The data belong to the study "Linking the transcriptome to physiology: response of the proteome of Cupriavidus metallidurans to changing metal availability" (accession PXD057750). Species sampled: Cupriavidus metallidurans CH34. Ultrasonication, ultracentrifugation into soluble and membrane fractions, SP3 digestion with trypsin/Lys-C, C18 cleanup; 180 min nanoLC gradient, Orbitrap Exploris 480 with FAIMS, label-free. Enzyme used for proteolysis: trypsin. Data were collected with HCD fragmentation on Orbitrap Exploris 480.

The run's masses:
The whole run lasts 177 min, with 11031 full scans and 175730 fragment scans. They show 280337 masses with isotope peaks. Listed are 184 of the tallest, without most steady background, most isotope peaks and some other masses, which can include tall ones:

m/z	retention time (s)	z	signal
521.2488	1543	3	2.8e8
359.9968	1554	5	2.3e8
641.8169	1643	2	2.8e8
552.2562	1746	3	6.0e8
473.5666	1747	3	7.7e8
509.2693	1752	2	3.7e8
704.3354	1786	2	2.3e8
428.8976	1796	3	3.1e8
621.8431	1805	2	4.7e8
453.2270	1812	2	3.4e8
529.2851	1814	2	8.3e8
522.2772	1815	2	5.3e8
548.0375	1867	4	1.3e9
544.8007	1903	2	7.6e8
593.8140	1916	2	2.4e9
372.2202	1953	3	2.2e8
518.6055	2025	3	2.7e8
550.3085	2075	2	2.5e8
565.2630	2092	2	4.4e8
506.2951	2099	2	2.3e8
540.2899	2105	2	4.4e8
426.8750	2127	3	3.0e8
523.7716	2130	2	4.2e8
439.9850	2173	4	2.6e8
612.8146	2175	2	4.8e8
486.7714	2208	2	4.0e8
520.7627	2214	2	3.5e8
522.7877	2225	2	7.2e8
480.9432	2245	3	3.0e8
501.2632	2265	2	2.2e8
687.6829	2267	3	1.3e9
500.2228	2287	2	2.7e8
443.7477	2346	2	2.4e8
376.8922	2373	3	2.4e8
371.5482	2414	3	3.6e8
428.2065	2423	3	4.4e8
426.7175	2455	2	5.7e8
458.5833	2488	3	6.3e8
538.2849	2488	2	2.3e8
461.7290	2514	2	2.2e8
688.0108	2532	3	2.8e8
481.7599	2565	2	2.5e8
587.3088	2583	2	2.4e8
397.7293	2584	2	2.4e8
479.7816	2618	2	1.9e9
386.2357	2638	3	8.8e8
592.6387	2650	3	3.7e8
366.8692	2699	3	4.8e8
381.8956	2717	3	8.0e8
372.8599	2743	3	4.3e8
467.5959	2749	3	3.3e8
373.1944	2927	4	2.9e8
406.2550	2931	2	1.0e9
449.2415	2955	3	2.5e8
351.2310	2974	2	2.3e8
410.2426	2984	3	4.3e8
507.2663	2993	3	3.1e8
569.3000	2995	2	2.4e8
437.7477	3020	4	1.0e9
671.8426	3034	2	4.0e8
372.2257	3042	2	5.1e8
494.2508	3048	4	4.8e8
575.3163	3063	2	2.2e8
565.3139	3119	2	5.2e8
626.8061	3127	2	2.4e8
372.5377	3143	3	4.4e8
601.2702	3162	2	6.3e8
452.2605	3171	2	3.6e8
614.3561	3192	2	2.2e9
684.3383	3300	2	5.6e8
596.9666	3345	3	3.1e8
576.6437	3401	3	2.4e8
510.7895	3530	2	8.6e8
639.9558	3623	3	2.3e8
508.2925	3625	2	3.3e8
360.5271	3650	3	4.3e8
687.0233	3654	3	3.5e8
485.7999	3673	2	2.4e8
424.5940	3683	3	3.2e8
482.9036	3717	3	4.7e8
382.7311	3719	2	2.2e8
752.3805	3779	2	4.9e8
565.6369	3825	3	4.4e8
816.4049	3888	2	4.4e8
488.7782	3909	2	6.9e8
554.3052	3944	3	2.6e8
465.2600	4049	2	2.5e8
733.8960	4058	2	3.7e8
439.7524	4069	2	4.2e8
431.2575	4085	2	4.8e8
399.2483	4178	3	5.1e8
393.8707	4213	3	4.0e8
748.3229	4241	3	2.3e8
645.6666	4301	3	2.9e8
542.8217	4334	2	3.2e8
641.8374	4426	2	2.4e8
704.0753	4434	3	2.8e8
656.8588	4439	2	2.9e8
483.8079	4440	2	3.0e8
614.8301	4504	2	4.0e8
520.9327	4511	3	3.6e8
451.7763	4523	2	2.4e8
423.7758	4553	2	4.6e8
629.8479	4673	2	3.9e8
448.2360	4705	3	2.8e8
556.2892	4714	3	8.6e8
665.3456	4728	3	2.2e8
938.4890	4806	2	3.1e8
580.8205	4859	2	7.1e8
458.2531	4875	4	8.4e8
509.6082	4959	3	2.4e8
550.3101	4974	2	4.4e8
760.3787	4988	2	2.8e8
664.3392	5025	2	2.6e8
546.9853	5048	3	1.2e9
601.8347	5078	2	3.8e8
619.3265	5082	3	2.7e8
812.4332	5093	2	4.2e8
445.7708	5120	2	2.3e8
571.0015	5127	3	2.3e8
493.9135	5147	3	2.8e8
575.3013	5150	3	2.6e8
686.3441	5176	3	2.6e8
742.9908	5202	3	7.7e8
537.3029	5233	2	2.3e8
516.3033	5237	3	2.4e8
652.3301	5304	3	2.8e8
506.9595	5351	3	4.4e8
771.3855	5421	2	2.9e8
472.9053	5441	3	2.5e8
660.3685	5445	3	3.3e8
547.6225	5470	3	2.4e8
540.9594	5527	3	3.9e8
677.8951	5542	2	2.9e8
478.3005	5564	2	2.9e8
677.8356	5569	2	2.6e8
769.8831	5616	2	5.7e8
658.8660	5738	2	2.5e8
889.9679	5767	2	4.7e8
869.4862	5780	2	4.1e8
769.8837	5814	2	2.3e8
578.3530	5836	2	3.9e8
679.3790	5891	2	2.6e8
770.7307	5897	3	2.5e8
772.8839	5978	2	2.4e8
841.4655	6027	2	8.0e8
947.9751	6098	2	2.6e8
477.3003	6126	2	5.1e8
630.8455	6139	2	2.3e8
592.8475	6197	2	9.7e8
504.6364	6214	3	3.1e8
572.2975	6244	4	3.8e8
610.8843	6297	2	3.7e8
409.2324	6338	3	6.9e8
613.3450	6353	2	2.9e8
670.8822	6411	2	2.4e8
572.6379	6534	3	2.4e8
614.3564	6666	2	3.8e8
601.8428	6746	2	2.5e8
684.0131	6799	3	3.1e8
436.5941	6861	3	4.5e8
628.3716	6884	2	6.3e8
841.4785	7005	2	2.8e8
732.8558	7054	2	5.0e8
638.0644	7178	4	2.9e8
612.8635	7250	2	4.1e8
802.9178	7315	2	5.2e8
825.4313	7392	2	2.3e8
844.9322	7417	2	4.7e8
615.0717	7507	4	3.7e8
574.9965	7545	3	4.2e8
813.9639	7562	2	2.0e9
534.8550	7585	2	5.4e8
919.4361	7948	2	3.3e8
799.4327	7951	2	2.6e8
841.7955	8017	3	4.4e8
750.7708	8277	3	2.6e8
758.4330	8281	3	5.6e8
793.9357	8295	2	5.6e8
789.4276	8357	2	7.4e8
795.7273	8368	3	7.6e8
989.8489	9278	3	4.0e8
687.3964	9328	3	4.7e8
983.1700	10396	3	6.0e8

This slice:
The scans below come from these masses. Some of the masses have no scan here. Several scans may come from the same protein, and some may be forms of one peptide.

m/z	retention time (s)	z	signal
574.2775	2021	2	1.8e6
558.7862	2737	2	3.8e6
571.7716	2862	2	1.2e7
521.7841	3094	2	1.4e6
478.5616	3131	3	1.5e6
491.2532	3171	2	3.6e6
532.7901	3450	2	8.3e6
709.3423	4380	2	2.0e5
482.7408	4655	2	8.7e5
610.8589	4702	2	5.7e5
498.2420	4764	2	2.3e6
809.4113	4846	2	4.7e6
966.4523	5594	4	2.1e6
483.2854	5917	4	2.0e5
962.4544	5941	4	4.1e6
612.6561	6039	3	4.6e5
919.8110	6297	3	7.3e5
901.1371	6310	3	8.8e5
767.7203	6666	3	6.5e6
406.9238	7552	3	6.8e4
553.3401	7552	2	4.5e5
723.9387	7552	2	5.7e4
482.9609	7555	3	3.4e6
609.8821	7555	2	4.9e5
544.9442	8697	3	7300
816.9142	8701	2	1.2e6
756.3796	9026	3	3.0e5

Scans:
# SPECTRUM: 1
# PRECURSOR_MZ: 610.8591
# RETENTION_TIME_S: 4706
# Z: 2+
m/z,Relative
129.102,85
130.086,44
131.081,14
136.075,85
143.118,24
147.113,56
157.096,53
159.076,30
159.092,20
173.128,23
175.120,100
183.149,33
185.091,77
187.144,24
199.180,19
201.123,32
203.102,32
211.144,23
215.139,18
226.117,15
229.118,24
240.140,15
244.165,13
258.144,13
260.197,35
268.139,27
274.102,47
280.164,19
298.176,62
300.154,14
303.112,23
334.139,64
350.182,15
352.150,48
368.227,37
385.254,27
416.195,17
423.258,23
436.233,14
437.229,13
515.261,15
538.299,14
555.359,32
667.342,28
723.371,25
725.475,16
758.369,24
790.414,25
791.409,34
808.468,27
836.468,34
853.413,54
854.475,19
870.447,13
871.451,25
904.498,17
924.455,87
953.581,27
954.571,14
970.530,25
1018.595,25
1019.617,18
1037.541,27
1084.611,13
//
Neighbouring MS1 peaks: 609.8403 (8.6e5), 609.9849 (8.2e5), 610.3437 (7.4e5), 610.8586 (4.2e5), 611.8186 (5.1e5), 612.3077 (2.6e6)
Peaks accounted for: 175.120 (y1+); 385.254 (y3+); 555.359 (y5+); 725.475 (y7+); 953.581 (y9+); 268.139 (b2+); 723.371 (b7+); 836.468 (b8+); 368.227 (y3-NH3+); 350.182 (b3-NH3+); 808.468 (a8+)
ID: (pyro)-QRVEAVGIPLR 99%
From: Glyoxalase/bleomycin resistance protein/dioxygenase (Rmet_3778, Q1LGS8)

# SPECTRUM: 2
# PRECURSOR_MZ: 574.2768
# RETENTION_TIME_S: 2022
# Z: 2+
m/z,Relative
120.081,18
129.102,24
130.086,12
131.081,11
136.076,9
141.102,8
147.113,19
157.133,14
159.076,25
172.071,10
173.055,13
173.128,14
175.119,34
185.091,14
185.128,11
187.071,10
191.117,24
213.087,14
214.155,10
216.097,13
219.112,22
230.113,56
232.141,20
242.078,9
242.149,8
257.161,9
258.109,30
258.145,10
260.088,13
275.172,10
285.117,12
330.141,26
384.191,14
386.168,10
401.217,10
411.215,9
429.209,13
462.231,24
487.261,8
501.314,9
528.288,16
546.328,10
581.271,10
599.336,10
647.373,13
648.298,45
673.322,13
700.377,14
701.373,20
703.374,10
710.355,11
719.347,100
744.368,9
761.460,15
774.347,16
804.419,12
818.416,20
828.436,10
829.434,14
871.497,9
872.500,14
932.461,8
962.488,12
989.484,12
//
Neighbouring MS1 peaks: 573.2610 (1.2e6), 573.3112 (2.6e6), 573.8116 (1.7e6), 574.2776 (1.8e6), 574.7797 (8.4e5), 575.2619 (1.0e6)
Peaks accounted for: 175.119 (y1+); 232.141 (y2+); 462.231 (y4+); 719.347 (y6+); 818.416 (y7+); 932.461 (y8+); 989.484 (y9+); 159.076 (b2+); 216.097 (b3+); 330.141 (b4+); 429.209 (b5+); 131.081 (a2+); 401.217 (a5+)
ID: TGGNVAWTEGR 99%
From: Acetyl-coenzyme A synthetase (acsA, Q1LL27)

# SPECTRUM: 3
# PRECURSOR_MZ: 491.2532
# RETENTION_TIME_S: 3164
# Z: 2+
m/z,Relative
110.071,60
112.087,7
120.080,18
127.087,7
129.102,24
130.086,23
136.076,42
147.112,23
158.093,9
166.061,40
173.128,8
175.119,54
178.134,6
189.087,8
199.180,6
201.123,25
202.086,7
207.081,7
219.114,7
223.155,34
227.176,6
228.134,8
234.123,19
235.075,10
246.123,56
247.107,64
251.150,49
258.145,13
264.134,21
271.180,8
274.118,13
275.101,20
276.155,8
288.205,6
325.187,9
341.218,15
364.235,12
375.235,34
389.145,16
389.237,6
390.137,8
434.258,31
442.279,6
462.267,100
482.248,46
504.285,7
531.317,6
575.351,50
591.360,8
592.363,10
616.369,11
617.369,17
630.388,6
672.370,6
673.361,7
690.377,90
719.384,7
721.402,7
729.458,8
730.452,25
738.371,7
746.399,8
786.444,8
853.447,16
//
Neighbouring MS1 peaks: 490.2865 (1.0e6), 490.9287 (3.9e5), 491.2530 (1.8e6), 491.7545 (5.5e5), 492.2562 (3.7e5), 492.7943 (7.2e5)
Peaks accounted for: 175.119 (y1+); 288.205 (y2+); 375.235 (y3+); 462.267 (y4+); 575.351 (y5+); 690.377 (y6+); 853.447 (y7+); 158.093 (y1-NH3+); 271.180 (y2-NH3+); 672.370 (y6-H2O+); 274.118 (b2-H2O+); 275.101 (b2-NH3+); 389.145 (b3-H2O+); 264.134 (a2+); 482.248 (precursor-H2O++); 173.128 (int(LS-CO)); 201.123 (int(LS)); 112.087 (Imm-R-NH3); 136.076 (Imm-Y)
ID: QYDLSSLR 99%
From: Acetyl-coenzyme A synthetase (acsA, Q1LL27)
Likely interfering peptide: IHIINLEK, charge 2, m/z 490.30; its peaks: 147.112 (y1+); 251.150 (b2+); 276.155 (y2+); 364.235 (b3+); 389.237 (y3+); 591.360 (b5+); 616.369 (y5+)

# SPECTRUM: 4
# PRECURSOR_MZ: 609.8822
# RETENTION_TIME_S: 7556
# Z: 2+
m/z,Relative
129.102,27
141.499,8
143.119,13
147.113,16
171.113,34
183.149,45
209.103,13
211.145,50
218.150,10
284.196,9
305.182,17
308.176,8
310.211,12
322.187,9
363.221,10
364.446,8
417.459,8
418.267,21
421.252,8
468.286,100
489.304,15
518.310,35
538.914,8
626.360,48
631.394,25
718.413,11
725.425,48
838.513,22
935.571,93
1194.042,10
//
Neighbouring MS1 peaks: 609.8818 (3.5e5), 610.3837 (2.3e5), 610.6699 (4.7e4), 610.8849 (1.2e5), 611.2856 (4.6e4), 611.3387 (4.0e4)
Peaks accounted for: 147.113 (y1+); 218.150 (y2+); 305.182 (y3+); 418.267 (y4+); 489.304 (y5+); 626.360 (y6+); 725.425 (y7+); 363.221 (y7++); 838.513 (y8+); 935.571 (y9+); 468.286 (y9++); 171.113 (b2+); 284.196 (b3+); 129.102 (y1-H2O+); 143.119 (a2+); 183.149 (int(LP-CO)); 209.103 (int(HA)); 211.145 (int(LP)); 310.211 (int(PLV)); 322.187 (int(HAI)); 518.310 (int(PLVHA)); 631.394 (int(PLVHAI))
ID: LGLPLVHAISAK 99%
From: Glyoxalase/bleomycin resistance protein/dioxygenase (Rmet_3778, Q1LGS8)

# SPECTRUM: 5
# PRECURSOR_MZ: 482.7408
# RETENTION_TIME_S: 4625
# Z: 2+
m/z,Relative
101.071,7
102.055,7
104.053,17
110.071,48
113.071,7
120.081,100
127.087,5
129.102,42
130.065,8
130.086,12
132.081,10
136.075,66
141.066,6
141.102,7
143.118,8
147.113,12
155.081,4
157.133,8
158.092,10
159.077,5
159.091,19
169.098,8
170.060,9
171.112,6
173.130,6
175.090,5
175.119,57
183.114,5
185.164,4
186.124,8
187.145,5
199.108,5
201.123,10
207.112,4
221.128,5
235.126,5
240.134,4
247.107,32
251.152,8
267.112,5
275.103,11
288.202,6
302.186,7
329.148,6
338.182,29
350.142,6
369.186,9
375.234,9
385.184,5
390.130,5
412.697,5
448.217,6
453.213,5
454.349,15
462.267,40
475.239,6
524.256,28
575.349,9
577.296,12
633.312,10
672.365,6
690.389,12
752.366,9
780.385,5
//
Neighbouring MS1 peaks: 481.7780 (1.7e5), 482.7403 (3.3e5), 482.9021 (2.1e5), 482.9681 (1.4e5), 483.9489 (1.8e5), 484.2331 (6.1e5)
Compared with scan 3, this peptide measures about 17.02 Da lighter. The peaks in common include scan 3's y1+, y2+, y3+, y4+ and y5+.
Peaks accounted for: 175.119 (y1+); 288.202 (y2+); 375.234 (y3+); 462.267 (y4+); 575.349 (y5+); 275.103 (b2+); 390.130 (b3+); 158.092 (y1-NH3+); 672.365 (y6-H2O+); 247.107 (a2+); 101.071 (Imm-Q); 136.075 (Imm-Y)
ID: (pyro)-QYDLSSLR 99%
From: Acetyl-coenzyme A synthetase (acsA, Q1LL27)

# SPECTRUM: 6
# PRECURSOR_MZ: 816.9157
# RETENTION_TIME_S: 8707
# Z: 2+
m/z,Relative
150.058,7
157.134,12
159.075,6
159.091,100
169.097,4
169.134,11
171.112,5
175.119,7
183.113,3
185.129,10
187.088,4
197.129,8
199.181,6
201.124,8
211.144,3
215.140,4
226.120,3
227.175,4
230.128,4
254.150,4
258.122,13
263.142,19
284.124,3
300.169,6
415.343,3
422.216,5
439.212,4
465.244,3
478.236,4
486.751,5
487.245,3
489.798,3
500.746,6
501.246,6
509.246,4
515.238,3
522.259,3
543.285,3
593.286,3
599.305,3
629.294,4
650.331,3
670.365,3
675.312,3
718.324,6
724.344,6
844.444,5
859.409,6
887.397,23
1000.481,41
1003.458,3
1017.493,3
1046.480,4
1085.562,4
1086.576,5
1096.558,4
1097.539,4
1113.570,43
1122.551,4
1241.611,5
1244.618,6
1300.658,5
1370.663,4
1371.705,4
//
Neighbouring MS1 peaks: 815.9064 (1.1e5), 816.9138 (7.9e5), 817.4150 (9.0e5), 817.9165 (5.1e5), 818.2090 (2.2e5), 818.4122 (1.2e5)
Peaks accounted for: 150.058 (y1+); 263.142 (y2+); 422.216 (b4+); 509.246 (b5+); 724.344 (b8+); 887.397 (b9+); 1000.481 (b10+); 500.746 (b10++); 1113.570 (b11+); 650.331 (b12++); 1370.663 (b13+); 1096.558 (b11-NH3+); 859.409 (a9+); 157.134 (int(AL-CO)); 159.075 (int(TG)); 185.129 (int(AL)); 199.181 (int(LL-CO)); 227.175 (int(LL)); 230.128 (int(WA-CO)); 258.122 (int(WA)); 300.169 (int(LW)); 159.091 (Imm-W); 501.246 (b10++ isotope)
ID: GVQHSTGGYLLWALM 99%
From: Acetyl-coenzyme A synthetase (acsA, Q1LL27)

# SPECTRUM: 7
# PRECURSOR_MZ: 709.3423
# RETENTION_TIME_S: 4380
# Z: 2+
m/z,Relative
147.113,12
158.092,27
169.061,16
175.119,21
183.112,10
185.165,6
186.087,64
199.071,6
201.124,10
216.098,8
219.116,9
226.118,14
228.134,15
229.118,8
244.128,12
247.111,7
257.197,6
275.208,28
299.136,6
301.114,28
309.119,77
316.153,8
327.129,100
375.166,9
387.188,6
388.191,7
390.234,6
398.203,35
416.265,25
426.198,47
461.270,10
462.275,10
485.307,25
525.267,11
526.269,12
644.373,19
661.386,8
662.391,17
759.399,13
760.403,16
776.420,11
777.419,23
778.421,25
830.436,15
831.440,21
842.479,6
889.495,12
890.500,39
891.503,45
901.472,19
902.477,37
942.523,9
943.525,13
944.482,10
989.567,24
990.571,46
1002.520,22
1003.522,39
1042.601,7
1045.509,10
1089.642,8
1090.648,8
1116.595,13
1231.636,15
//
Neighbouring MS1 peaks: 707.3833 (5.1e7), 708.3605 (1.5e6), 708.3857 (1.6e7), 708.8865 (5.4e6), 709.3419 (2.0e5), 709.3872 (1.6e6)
Peaks accounted for: 175.119 (y1+); 944.482 (y8+); 1045.509 (y9+); 244.128 (b2+); 158.092 (y1-NH3+); 226.118 (b2-H2O+)
ID: DKETGYFTIMGR 90%
From: Acetyl-coenzyme A synthetase (acsA, Q1LL27)

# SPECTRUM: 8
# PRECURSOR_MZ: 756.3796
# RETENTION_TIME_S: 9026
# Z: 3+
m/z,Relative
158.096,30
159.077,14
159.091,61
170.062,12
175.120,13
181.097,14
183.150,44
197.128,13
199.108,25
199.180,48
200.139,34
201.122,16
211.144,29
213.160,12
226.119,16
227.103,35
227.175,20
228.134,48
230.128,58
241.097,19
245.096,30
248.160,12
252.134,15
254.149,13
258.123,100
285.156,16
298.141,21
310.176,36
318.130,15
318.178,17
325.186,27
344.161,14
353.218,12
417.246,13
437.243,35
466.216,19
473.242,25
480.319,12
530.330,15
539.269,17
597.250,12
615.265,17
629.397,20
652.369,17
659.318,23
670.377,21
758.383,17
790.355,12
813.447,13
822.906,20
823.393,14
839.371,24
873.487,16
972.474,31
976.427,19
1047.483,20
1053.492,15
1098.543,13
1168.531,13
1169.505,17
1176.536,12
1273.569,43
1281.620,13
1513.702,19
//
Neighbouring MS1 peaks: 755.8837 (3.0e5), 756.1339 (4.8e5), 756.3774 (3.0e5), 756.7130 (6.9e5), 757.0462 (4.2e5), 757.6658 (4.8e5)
Peaks accounted for: 310.176 (y2+); 473.242 (y3+); 659.318 (y4+); 790.355 (y5+); 976.427 (y6+); 1047.483 (y7+); 1176.536 (y8+); 1273.569 (y9+); 227.175 (b2+); 670.377 (b7+); 652.369 (b7-H2O+); 199.180 (a2+); 298.141 (int(PEA)); 325.186 (int(PIN)); 159.091 (Imm-W)
ID: LLGTVGEPINPEAWMWYYK 99%
From: Acetyl-coenzyme A synthetase (acsA, Q1LL27)
Likely interfering peptide: WALPGPMTMIDTLYDNHYK, charge 3, m/z 756.03; its peaks: 258.123 (b2+); 839.371 (y6+); 1098.543 (b10+); 1168.531 (y9+); 1513.702 (y12+)

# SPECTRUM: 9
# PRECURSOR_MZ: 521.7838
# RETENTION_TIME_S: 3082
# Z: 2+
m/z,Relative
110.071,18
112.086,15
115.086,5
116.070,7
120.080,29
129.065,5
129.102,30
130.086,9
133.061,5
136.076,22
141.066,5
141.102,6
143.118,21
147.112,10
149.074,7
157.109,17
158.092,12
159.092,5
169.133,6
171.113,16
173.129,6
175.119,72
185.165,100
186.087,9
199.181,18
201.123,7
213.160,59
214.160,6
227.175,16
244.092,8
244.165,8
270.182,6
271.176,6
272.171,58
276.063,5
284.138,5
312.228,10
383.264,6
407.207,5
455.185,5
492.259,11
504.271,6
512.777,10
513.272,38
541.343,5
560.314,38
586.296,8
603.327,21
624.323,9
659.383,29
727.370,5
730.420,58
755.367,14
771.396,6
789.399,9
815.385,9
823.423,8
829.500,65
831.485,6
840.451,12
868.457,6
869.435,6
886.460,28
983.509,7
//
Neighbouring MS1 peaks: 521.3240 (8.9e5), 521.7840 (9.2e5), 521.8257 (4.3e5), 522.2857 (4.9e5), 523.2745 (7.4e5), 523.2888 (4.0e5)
Peaks accounted for: 175.119 (y1+); 603.327 (y5+); 789.399 (y6+); 886.460 (y7+); 624.323 (b5+); 755.367 (b6+); 868.457 (b7+); 157.109 (y1-H2O+); 158.092 (y1-NH3+); 271.176 (y2-NH3+); 586.296 (y5-NH3+); 771.396 (y6-H2O+); 869.435 (y7-NH3+); 727.370 (a6+); 840.451 (a7+); 512.777 (precursor-H2O++); 513.272 (precursor-NH3++); 112.086 (Imm-R-NH3); 159.092 (Imm-W)
ID: RPWPSMIR 99%
From: Acetyl-coenzyme A synthetase (acsA, Q1LL27)
Likely interfering peptide: VIVAVGQTVR, charge 2, m/z 521.32; its peaks: 213.160 (b2+); 312.228 (b3+); 383.264 (b4+); 560.314 (y5+); 659.383 (y6+); 730.420 (y7+)

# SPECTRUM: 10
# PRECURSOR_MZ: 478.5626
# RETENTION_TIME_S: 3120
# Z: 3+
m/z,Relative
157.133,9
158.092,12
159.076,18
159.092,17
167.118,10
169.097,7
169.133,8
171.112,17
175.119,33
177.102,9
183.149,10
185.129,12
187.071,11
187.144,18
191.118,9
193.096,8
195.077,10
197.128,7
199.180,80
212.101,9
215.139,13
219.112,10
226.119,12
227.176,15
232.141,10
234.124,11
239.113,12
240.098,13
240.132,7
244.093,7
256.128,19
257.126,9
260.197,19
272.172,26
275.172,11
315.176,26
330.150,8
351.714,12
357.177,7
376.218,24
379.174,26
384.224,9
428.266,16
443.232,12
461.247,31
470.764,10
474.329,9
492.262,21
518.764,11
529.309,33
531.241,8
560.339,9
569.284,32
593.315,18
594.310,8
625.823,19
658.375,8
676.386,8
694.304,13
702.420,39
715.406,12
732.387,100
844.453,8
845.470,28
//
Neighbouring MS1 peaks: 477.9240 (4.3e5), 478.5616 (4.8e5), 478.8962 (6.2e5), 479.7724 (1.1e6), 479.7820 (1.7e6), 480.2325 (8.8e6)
Peaks accounted for: 175.119 (y1+); 232.141 (y2+); 379.174 (y3+); 492.262 (y4+); 593.315 (y5+); 531.241 (b5+); 694.304 (b6+); 158.092 (y1-NH3+); 315.176 (y3-CH4SO+); 529.309 (y5-CH4SO+); 226.119 (b2-H2O+)
ID: DKETGYFTIM(ox)GR 90%
From: Acetyl-coenzyme A synthetase (acsA, Q1LL27)

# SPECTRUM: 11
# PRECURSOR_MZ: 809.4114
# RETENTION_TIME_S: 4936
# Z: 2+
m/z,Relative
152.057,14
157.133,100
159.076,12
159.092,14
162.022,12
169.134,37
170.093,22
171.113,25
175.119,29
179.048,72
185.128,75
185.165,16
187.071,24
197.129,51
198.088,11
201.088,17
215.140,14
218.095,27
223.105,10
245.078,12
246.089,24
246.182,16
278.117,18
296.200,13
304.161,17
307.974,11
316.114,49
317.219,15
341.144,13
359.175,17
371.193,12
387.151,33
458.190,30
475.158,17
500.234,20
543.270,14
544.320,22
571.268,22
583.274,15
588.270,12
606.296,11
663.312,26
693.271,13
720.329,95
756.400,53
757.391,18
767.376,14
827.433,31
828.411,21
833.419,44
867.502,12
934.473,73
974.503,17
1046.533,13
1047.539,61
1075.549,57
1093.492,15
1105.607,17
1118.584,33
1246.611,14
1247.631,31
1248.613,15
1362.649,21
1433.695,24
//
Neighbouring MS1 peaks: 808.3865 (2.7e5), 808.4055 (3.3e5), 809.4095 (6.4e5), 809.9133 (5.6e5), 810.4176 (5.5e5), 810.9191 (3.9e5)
Peaks accounted for: 246.182 (y2+); 317.219 (y3+); 606.296 (y5+); 663.312 (y6+); 720.329 (y7+); 833.419 (y8+); 934.473 (y9+); 1047.539 (y10+); 1118.584 (y11+); 1247.631 (y12+); 1362.649 (y13+); 1433.695 (y14+); 185.128 (b2+); 371.193 (b4+); 500.234 (b5+); 571.268 (b6+); 157.133 (a2+); 159.076 (int(AD-CO)); 171.113 (int(LG)); 187.071 (int(AD)); 197.129 (int(LT-H2O)); 201.088 (int(EA)); 215.140 (int(LT)); 245.078 (int(DE)); 316.114 (int(ADE)); 387.151 (int(ADEA))
ID: AIADEALTLGGC(cam)EAVK 99%
From: Acetyl-coenzyme A synthetase (acsA, Q1LL27)

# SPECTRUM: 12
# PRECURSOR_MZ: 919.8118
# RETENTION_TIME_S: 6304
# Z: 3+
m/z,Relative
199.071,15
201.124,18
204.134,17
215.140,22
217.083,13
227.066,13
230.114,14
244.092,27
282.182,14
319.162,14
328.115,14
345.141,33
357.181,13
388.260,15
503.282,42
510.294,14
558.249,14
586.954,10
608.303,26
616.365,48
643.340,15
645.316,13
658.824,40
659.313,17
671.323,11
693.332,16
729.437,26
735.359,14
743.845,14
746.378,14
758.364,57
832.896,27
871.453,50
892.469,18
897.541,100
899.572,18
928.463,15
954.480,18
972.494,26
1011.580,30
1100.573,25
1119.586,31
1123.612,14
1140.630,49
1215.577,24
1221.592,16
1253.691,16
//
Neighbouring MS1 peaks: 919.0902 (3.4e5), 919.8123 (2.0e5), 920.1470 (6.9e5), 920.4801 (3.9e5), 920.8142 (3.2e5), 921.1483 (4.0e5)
Peaks accounted for: 388.260 (y3+); 503.282 (y4+); 616.365 (y5+); 729.437 (y6+); 897.541 (y8+); 1011.580 (y9+); 1140.630 (y10+); 1253.691 (y11+); 201.124 (b2+); 643.340 (b6+); 758.364 (b7+); 871.453 (b8+); 972.494 (b9+); 1100.573 (b10+); 1215.577 (b11+); 608.303 (b11++); 658.824 (b12++); 1123.612 (y10-NH3+); 954.480 (b9-H2O+); 693.332 (b13-H2O++); 743.845 (b14-H2O++); 199.071 (int(DT-H2O)); 215.140 (int(IT)); 217.083 (int(DT)); 230.114 (int(TQ)); 244.092 (int(QD)); 282.182 (int(PAI)); 345.141 (int(TQD)); 510.294 (int(PAILD))
ID: SLAK(cam)GEDITQDTSTLENPAILDQLK 65%
From: Acetyl-coenzyme A synthetase (acsA, Q1LL27), if the peptide is right

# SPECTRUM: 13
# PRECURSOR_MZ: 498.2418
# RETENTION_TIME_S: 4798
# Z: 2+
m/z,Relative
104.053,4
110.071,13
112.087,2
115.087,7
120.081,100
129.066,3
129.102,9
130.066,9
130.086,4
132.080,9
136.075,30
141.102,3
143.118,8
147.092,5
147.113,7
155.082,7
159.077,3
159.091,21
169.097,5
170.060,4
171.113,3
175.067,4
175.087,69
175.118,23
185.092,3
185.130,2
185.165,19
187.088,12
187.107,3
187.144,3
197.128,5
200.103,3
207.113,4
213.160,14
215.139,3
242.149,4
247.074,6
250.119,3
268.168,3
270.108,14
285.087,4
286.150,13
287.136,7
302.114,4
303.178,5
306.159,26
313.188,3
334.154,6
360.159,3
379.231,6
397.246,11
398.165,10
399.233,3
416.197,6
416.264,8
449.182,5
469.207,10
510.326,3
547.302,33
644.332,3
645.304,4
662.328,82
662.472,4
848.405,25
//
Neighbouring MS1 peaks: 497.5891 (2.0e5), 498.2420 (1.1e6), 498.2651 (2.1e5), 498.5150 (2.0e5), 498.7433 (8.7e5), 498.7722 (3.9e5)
Peaks accounted for: 175.118 (y1+); 303.178 (y2+); 416.264 (y3+); 547.302 (y4+); 662.328 (y5+); 848.405 (y6+); 334.154 (b2+); 449.182 (b3+); 286.150 (y2-NH3+); 399.233 (y3-NH3+); 645.304 (y5-NH3+); 416.197 (y6-NH3++); 306.159 (a2+); 242.149 (int(IQ)); 247.074 (int(DM)); 302.114 (int(WD)); 360.159 (int(DMI)); 104.053 (Imm-M); 112.087 (Imm-R-NH3); 120.081 (Imm-F); 159.091 (Imm-W)
ID: FWDMIQR 99%
From: Acetyl-coenzyme A synthetase (acsA, Q1LL27)

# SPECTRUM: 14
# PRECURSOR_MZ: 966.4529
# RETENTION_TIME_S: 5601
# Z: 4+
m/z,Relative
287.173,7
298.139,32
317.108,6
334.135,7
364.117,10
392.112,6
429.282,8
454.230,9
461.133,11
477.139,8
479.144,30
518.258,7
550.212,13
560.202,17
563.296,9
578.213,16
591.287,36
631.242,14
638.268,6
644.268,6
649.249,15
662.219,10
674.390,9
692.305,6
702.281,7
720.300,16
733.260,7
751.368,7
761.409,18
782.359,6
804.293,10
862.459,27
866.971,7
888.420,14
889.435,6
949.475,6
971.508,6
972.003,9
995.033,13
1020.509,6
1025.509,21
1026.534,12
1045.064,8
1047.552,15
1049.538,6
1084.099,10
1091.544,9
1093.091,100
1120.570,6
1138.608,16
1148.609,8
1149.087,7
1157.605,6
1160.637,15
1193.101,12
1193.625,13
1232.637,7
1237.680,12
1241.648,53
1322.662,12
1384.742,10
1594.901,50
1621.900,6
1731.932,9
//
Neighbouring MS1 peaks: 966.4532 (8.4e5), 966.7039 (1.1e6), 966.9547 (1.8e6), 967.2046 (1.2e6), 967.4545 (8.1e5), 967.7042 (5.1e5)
Peaks accounted for: 429.282 (y4+); 674.390 (y7+); 761.409 (y8+); 862.459 (y9+); 1025.509 (y10+); 1138.608 (y11+); 1237.680 (y12+); 1384.742 (y13+); 1594.901 (y15+); 1731.932 (y16+); 995.033 (y19++); 1093.091 (y21++); 1157.605 (y22++); 1241.648 (y24++); 364.117 (b3+); 479.144 (b4+); 578.213 (b5+); 649.249 (b6+); 720.300 (b7+); 1084.099 (y21-H2O++); 1148.609 (y22-H2O++); 1149.087 (y22-NH3++); 1232.637 (y24-H2O++); 461.133 (b4-H2O+); 560.202 (b5-H2O+); 631.242 (b6-H2O+); 702.281 (b7-H2O+); 287.173 (int(TGK)); 298.139 (int(PAE)); 317.108 (int(SDN)); 392.112 (int(M(ox)ED)); 454.230 (int(PVGAE)); 477.139 (int(SDNC(cam))); 591.287 (int(PVGAEH))
ID: SM(ox)EDVAAGQSDNC(cam)PAEPVGAEHPLFVLYTSGSTGKPK 99%
From: Acetyl-coenzyme A synthetase (acsA, Q1LL27)

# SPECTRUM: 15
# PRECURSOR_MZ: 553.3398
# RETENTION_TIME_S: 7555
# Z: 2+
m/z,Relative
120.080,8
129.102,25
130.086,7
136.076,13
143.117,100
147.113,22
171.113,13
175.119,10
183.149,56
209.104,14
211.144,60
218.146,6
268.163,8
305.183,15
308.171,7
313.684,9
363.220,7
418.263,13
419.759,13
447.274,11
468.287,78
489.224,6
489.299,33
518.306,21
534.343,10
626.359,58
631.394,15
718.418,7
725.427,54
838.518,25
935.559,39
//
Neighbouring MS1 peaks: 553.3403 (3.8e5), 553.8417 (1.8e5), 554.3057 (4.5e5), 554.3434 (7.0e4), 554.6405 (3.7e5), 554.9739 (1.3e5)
Compared with scan 4, this peptide measures about 113.08 Da lighter. The peaks in common include that scan's y4+, y5+, y6+, y7+, y7++, y8+, y9+ and y9++. Shifted by that mass: that scan's b3+ to 171.113 (b2+ here).
Peaks accounted for: 147.113 (y1+); 218.146 (y2+); 305.183 (y3+); 418.263 (y4+); 489.299 (y5+); 626.359 (y6+); 313.684 (y6++); 725.427 (y7+); 363.220 (y7++); 838.518 (y8+); 419.759 (y8++); 935.559 (y9+); 468.287 (y9++); 171.113 (b2+); 268.163 (b3+); 129.102 (y1-H2O+); 130.086 (y1-NH3+); 143.117 (a2+); 183.149 (int(LP-CO)); 209.104 (int(HA)); 211.144 (int(LP)); 308.171 (int(VHA)); 518.306 (int(PLVHA)); 631.394 (int(PLVHAI))
ID: GLPLVHAISAK 99%
From: Glyoxalase/bleomycin resistance protein/dioxygenase (Rmet_3778, Q1LGS8)

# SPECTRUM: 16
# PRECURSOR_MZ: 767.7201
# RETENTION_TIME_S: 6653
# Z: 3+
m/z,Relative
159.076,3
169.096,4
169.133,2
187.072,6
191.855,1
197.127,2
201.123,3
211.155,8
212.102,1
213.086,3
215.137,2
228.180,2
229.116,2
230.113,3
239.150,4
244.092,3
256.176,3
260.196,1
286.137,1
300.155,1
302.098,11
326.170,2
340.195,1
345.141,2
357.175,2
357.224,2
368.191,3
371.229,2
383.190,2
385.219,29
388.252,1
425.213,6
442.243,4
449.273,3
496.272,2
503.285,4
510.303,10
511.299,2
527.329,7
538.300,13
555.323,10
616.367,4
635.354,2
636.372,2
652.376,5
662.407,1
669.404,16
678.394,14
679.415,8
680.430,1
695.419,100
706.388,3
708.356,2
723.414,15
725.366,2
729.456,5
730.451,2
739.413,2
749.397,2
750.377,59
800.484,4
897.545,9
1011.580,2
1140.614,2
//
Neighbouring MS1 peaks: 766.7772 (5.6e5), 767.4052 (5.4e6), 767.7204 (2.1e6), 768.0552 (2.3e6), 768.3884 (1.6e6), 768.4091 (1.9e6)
Peaks accounted for: 260.196 (y2+); 388.252 (y3+); 503.285 (y4+); 616.367 (y5+); 729.456 (y6+); 800.484 (y7+); 897.545 (y8+); 449.273 (y8++); 1011.580 (y9+); 1140.614 (y10+); 187.072 (b2+); 302.098 (b3+); 371.229 (y3-NH3+); 159.076 (a2+)
ID: GEDITQDTSTLENPAILDQLK 90%
From: Acetyl-coenzyme A synthetase (acsA, Q1LL27)

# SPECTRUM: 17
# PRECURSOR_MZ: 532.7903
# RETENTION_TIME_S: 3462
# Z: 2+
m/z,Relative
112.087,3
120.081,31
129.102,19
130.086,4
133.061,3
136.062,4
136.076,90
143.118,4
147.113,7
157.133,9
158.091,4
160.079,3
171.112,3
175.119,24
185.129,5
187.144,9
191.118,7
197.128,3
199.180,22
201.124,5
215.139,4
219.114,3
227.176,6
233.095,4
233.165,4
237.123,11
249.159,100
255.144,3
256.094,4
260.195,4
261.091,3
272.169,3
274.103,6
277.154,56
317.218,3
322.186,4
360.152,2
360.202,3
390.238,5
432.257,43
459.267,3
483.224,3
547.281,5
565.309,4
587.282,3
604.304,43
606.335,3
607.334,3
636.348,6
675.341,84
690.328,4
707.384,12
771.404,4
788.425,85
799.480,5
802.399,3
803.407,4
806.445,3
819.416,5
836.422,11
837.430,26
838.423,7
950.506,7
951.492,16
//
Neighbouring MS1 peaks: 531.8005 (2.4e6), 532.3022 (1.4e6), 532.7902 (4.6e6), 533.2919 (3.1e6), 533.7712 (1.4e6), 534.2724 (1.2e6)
Peaks accounted for: 175.119 (y1+); 432.257 (y4+); 547.281 (y5+); 604.304 (y6+); 675.341 (y7+); 788.425 (y8+); 951.492 (y9+); 277.154 (b2+); 390.238 (b3+); 158.091 (y1-NH3+); 587.282 (y6-NH3+); 771.404 (y8-NH3+); 249.159 (a2+); 157.133 (int(LA-CO)); 185.129 (int(LA)); 201.124 (int(SI)); 112.087 (Imm-R-NH3); 136.076 (Imm-Y)
ID: LYLAGDGSIR 99%
From: Acetyl-coenzyme A synthetase (acsA, Q1LL27)
Likely interfering peptide: IIETFVANR, charge 2, m/z 531.80; its peaks: 227.176 (b2+); 459.267 (y4+); 606.335 (y5+); 707.384 (y6+); 836.422 (y7+)

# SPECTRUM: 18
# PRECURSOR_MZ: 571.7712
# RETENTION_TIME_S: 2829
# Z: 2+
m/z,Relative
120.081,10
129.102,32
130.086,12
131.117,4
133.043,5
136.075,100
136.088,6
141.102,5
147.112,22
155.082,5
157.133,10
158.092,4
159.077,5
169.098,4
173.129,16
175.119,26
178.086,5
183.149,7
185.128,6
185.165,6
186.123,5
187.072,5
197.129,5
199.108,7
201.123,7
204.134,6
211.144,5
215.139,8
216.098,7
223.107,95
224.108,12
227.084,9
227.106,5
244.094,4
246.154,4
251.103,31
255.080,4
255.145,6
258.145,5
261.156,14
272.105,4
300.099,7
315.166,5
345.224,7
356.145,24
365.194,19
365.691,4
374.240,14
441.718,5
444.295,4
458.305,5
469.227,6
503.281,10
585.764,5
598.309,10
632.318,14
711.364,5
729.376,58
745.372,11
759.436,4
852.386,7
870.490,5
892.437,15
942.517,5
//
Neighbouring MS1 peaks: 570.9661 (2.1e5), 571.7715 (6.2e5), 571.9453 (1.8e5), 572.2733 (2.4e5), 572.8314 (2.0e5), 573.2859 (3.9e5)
Peaks accounted for: 147.112 (y1+); 204.134 (y2+); 261.156 (y3+); 374.240 (y4+); 503.281 (y5+); 632.318 (y6+); 729.376 (y7+); 365.194 (y7++); 892.437 (y8+); 251.103 (b2+); 129.102 (y1-H2O+); 130.086 (y1-NH3+); 186.123 (y2-H2O+); 711.364 (y7-H2O+); 223.107 (a2+); 356.145 (int(PEE)); 469.227 (int(PEEL)); 136.075 (Imm-Y)
ID: SYYPEELGGK 99%
From: Acetyl-coenzyme A synthetase (acsA, Q1LL27)

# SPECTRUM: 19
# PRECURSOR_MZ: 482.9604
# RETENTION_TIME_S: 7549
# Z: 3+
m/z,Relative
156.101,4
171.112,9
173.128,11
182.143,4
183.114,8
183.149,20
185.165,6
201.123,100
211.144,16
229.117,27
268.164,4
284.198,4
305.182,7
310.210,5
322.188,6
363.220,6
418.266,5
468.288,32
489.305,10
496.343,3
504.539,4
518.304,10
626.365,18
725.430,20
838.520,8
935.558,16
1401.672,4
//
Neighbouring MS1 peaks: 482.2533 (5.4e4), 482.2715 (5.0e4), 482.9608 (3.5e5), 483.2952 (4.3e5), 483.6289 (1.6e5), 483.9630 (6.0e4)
Against scan 4, the neutral mass is about 228.11 Da heavier. The two peak together, so the shorter may have broken off the longer in the ion source. Shared peaks include that scan's y4+, y5+, y6+, y7+, y7++, y8+, y9+ and y9++.
Peaks accounted for: 305.182 (y3+); 418.266 (y4+); 489.305 (y5+); 626.365 (y6+); 725.430 (y7+); 363.220 (y7++); 838.520 (y8+); 935.558 (y9+); 468.288 (y9++); 229.117 (b2+); 201.123 (a2+); 171.112 (int(LG)); 183.149 (int(LP-CO)); 211.144 (int(LP)); 268.164 (int(GLP)); 284.198 (int(LLG)); 310.210 (int(PLV)); 322.188 (int(HAI))
ID: DLLGLPLVHAISAK 99%
From: Glyoxalase/bleomycin resistance protein/dioxygenase (Rmet_3778, Q1LGS8)

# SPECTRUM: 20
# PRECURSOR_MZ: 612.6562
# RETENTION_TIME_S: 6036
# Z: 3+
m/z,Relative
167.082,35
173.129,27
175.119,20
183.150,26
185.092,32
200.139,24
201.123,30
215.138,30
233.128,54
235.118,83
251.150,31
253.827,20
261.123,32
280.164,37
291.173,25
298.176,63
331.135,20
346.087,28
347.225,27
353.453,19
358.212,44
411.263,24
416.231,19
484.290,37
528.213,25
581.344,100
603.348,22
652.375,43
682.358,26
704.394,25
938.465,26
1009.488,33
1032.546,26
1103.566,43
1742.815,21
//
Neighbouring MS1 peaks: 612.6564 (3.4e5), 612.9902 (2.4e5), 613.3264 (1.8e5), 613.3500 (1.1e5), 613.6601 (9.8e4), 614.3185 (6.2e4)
Peaks accounted for: nothing assigned
ID: unassigned

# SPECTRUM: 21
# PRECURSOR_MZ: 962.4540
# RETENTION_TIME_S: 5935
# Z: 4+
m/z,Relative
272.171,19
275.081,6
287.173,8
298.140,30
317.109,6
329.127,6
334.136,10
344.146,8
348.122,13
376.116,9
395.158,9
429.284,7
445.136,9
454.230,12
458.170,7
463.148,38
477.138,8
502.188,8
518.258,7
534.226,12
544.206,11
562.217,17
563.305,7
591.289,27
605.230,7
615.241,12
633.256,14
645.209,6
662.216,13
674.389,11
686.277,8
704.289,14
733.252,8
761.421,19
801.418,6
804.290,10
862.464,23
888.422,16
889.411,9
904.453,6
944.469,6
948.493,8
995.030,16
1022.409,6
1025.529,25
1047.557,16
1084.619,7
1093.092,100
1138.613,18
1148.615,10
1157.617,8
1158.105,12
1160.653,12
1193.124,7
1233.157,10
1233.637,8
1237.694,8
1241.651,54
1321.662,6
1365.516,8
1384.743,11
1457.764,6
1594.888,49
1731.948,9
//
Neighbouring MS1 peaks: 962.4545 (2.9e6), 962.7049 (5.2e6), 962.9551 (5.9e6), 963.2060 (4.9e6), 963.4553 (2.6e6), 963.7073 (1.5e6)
Compared with scan 14, the neutral mass is about 16.00 Da lighter. Shared peaks include that scan's y12+, y13+, y15+, y16+, y19++, y21++, y22++ and y24++. Shifted by that mass: that scan's b3+ to 348.122, b4+ to 463.148, b5+ to 562.217, b6+ to 633.256, b7+ to 704.289.
Peaks accounted for: 429.284 (y4+); 674.389 (y7+); 761.421 (y8+); 862.464 (y9+); 1025.529 (y10+); 1138.613 (y11+); 1237.694 (y12+); 1384.743 (y13+); 1594.888 (y15+); 1731.948 (y16+); 995.030 (y19++); 1093.092 (y21++); 1157.617 (y22++); 1193.124 (y23++); 1241.651 (y24++); 1321.662 (y25++); 348.122 (b3+); 463.148 (b4+); 562.217 (b5+); 633.256 (b6+); 704.289 (b7+); 1365.516 (b13+); 1148.615 (y22-H2O++); 1233.157 (y24-NH3++); 445.136 (b4-H2O+); 544.206 (b5-H2O+); 615.241 (b6-H2O+); 686.277 (b7-H2O+); 534.226 (a5+); 275.081 (int(NC(cam))); 287.173 (int(TGK)); 298.140 (int(PAE)); 317.109 (int(SDN)); 329.127 (int(C(cam)PA)); 344.146 (int(EDV)); 376.116 (int(MED)); 454.230 (int(PVGAE)); 458.170 (int(C(cam)PAE)); 477.138 (int(SDNC(cam))); 591.289 (int(PVGAEH))
ID: SMEDVAAGQSDNC(cam)PAEPVGAEHPLFVLYTSGSTGKPK 99%
From: Acetyl-coenzyme A synthetase (acsA, Q1LL27)

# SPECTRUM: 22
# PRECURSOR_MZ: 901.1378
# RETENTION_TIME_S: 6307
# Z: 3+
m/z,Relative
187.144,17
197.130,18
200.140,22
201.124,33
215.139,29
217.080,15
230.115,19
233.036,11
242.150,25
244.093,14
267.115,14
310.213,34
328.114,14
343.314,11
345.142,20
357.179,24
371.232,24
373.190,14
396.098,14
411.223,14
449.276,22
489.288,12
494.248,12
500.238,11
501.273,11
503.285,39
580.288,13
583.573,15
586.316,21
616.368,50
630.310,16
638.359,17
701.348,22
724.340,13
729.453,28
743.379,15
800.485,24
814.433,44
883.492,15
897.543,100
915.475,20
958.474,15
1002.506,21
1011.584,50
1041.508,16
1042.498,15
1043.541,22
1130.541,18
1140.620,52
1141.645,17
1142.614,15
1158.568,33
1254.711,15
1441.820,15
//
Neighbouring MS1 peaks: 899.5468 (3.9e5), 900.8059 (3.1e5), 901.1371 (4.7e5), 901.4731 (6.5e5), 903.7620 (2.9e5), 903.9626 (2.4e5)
Peaks accounted for: 503.285 (y4+); 616.368 (y5+); 729.453 (y6+); 800.485 (y7+); 897.543 (y8+); 449.276 (y8++); 1011.584 (y9+); 1140.620 (y10+); 201.124 (b2+); 586.316 (b6+); 701.348 (b7+); 814.433 (b8+); 915.475 (b9+); 1043.541 (b10+); 1158.568 (b11+); 630.310 (b12++); 371.232 (y3-NH3+); 187.144 (int(IT-CO)); 197.130 (int(IT-H2O)); 200.140 (int(AK)); 215.139 (int(IT)); 217.080 (int(DT)); 230.115 (int(TQ)); 242.150 (int(QL)); 244.093 (int(QD)); 345.142 (int(TQD)); 357.179 (int(LEN))
ID: SLAKGEDITQDTSTLENPAILDQLK as its M+1 isotope 99%
From: Acetyl-coenzyme A synthetase (acsA, Q1LL27)

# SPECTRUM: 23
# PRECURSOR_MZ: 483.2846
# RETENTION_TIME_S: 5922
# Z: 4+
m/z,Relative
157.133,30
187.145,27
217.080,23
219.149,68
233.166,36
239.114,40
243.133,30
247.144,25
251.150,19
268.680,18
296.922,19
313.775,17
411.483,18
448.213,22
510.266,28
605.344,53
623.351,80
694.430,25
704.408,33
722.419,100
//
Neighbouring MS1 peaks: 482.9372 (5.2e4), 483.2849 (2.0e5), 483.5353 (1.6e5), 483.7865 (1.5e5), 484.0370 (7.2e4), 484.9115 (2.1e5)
Peaks accounted for: nothing assigned
ID: unidentified

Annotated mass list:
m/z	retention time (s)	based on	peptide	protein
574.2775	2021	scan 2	TGGNVAWTEGR	acsA
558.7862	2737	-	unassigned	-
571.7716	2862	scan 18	SYYPEELGGK	acsA
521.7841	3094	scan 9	RPWPSMIR	acsA
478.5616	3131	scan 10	DKETGYFTIM(ox)GR	acsA
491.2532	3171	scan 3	QYDLSSLR	acsA
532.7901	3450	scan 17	LYLAGDGSIR	acsA
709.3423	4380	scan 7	DKETGYFTIMGR	acsA
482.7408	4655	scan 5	(pyro)-QYDLSSLR	acsA
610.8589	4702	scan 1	(pyro)-QRVEAVGIPLR	Glyoxalase/bleomycin resistance protein/dioxygenase (Q1LGS8)
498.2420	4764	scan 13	FWDMIQR	acsA
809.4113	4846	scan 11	AIADEALTLGGC(cam)EAVK	acsA
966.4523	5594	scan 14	SM(ox)EDVAAGQSDNC(cam)PAEPVGAEHPLFVLYTSGSTGKPK	acsA
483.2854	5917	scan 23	unassigned	-
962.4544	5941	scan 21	SMEDVAAGQSDNC(cam)PAEPVGAEHPLFVLYTSGSTGKPK	acsA
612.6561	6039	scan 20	unassigned	-
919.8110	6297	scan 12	SLAK(cam)GEDITQDTSTLENPAILDQLK (uncertain)	acsA, if the peptide is right
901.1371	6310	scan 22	SLAKGEDITQDTSTLENPAILDQLK as its M+1 isotope	acsA
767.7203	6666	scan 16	GEDITQDTSTLENPAILDQLK	acsA
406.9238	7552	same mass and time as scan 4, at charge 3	LGLPLVHAISAK	Glyoxalase/bleomycin resistance protein/dioxygenase (Q1LGS8)
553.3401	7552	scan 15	GLPLVHAISAK	Glyoxalase/bleomycin resistance protein/dioxygenase (Q1LGS8)
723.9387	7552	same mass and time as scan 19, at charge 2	DLLGLPLVHAISAK	Glyoxalase/bleomycin resistance protein/dioxygenase (Q1LGS8)
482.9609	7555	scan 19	DLLGLPLVHAISAK	Glyoxalase/bleomycin resistance protein/dioxygenase (Q1LGS8)
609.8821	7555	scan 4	LGLPLVHAISAK	Glyoxalase/bleomycin resistance protein/dioxygenase (Q1LGS8)
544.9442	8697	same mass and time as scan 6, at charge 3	GVQHSTGGYLLWALM	acsA
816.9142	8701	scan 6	GVQHSTGGYLLWALM	acsA
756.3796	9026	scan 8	LLGTVGEPINPEAWMWYYK	acsA

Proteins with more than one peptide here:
- Scans 1, 4, 15 and 19: 4 peptides of Glyoxalase/bleomycin resistance protein/dioxygenase (Rmet_3778, Q1LGS8). These scans cover residues 39-52 and 117-127 of its 292 residues.
- Scans 2, 3, 5, 6, 7, 8, 9, 10, 11, 13, 14, 16, 17, 18, 21 and 22: 13 peptides of Acetyl-coenzyme A synthetase (acsA, Q1LL27). These scans cover residues 206-221, 229-239, 242-293, 348-354, 384-410, 478-485, 497-528 and 633-657 of its 660 residues. Scan 12 may belong here too.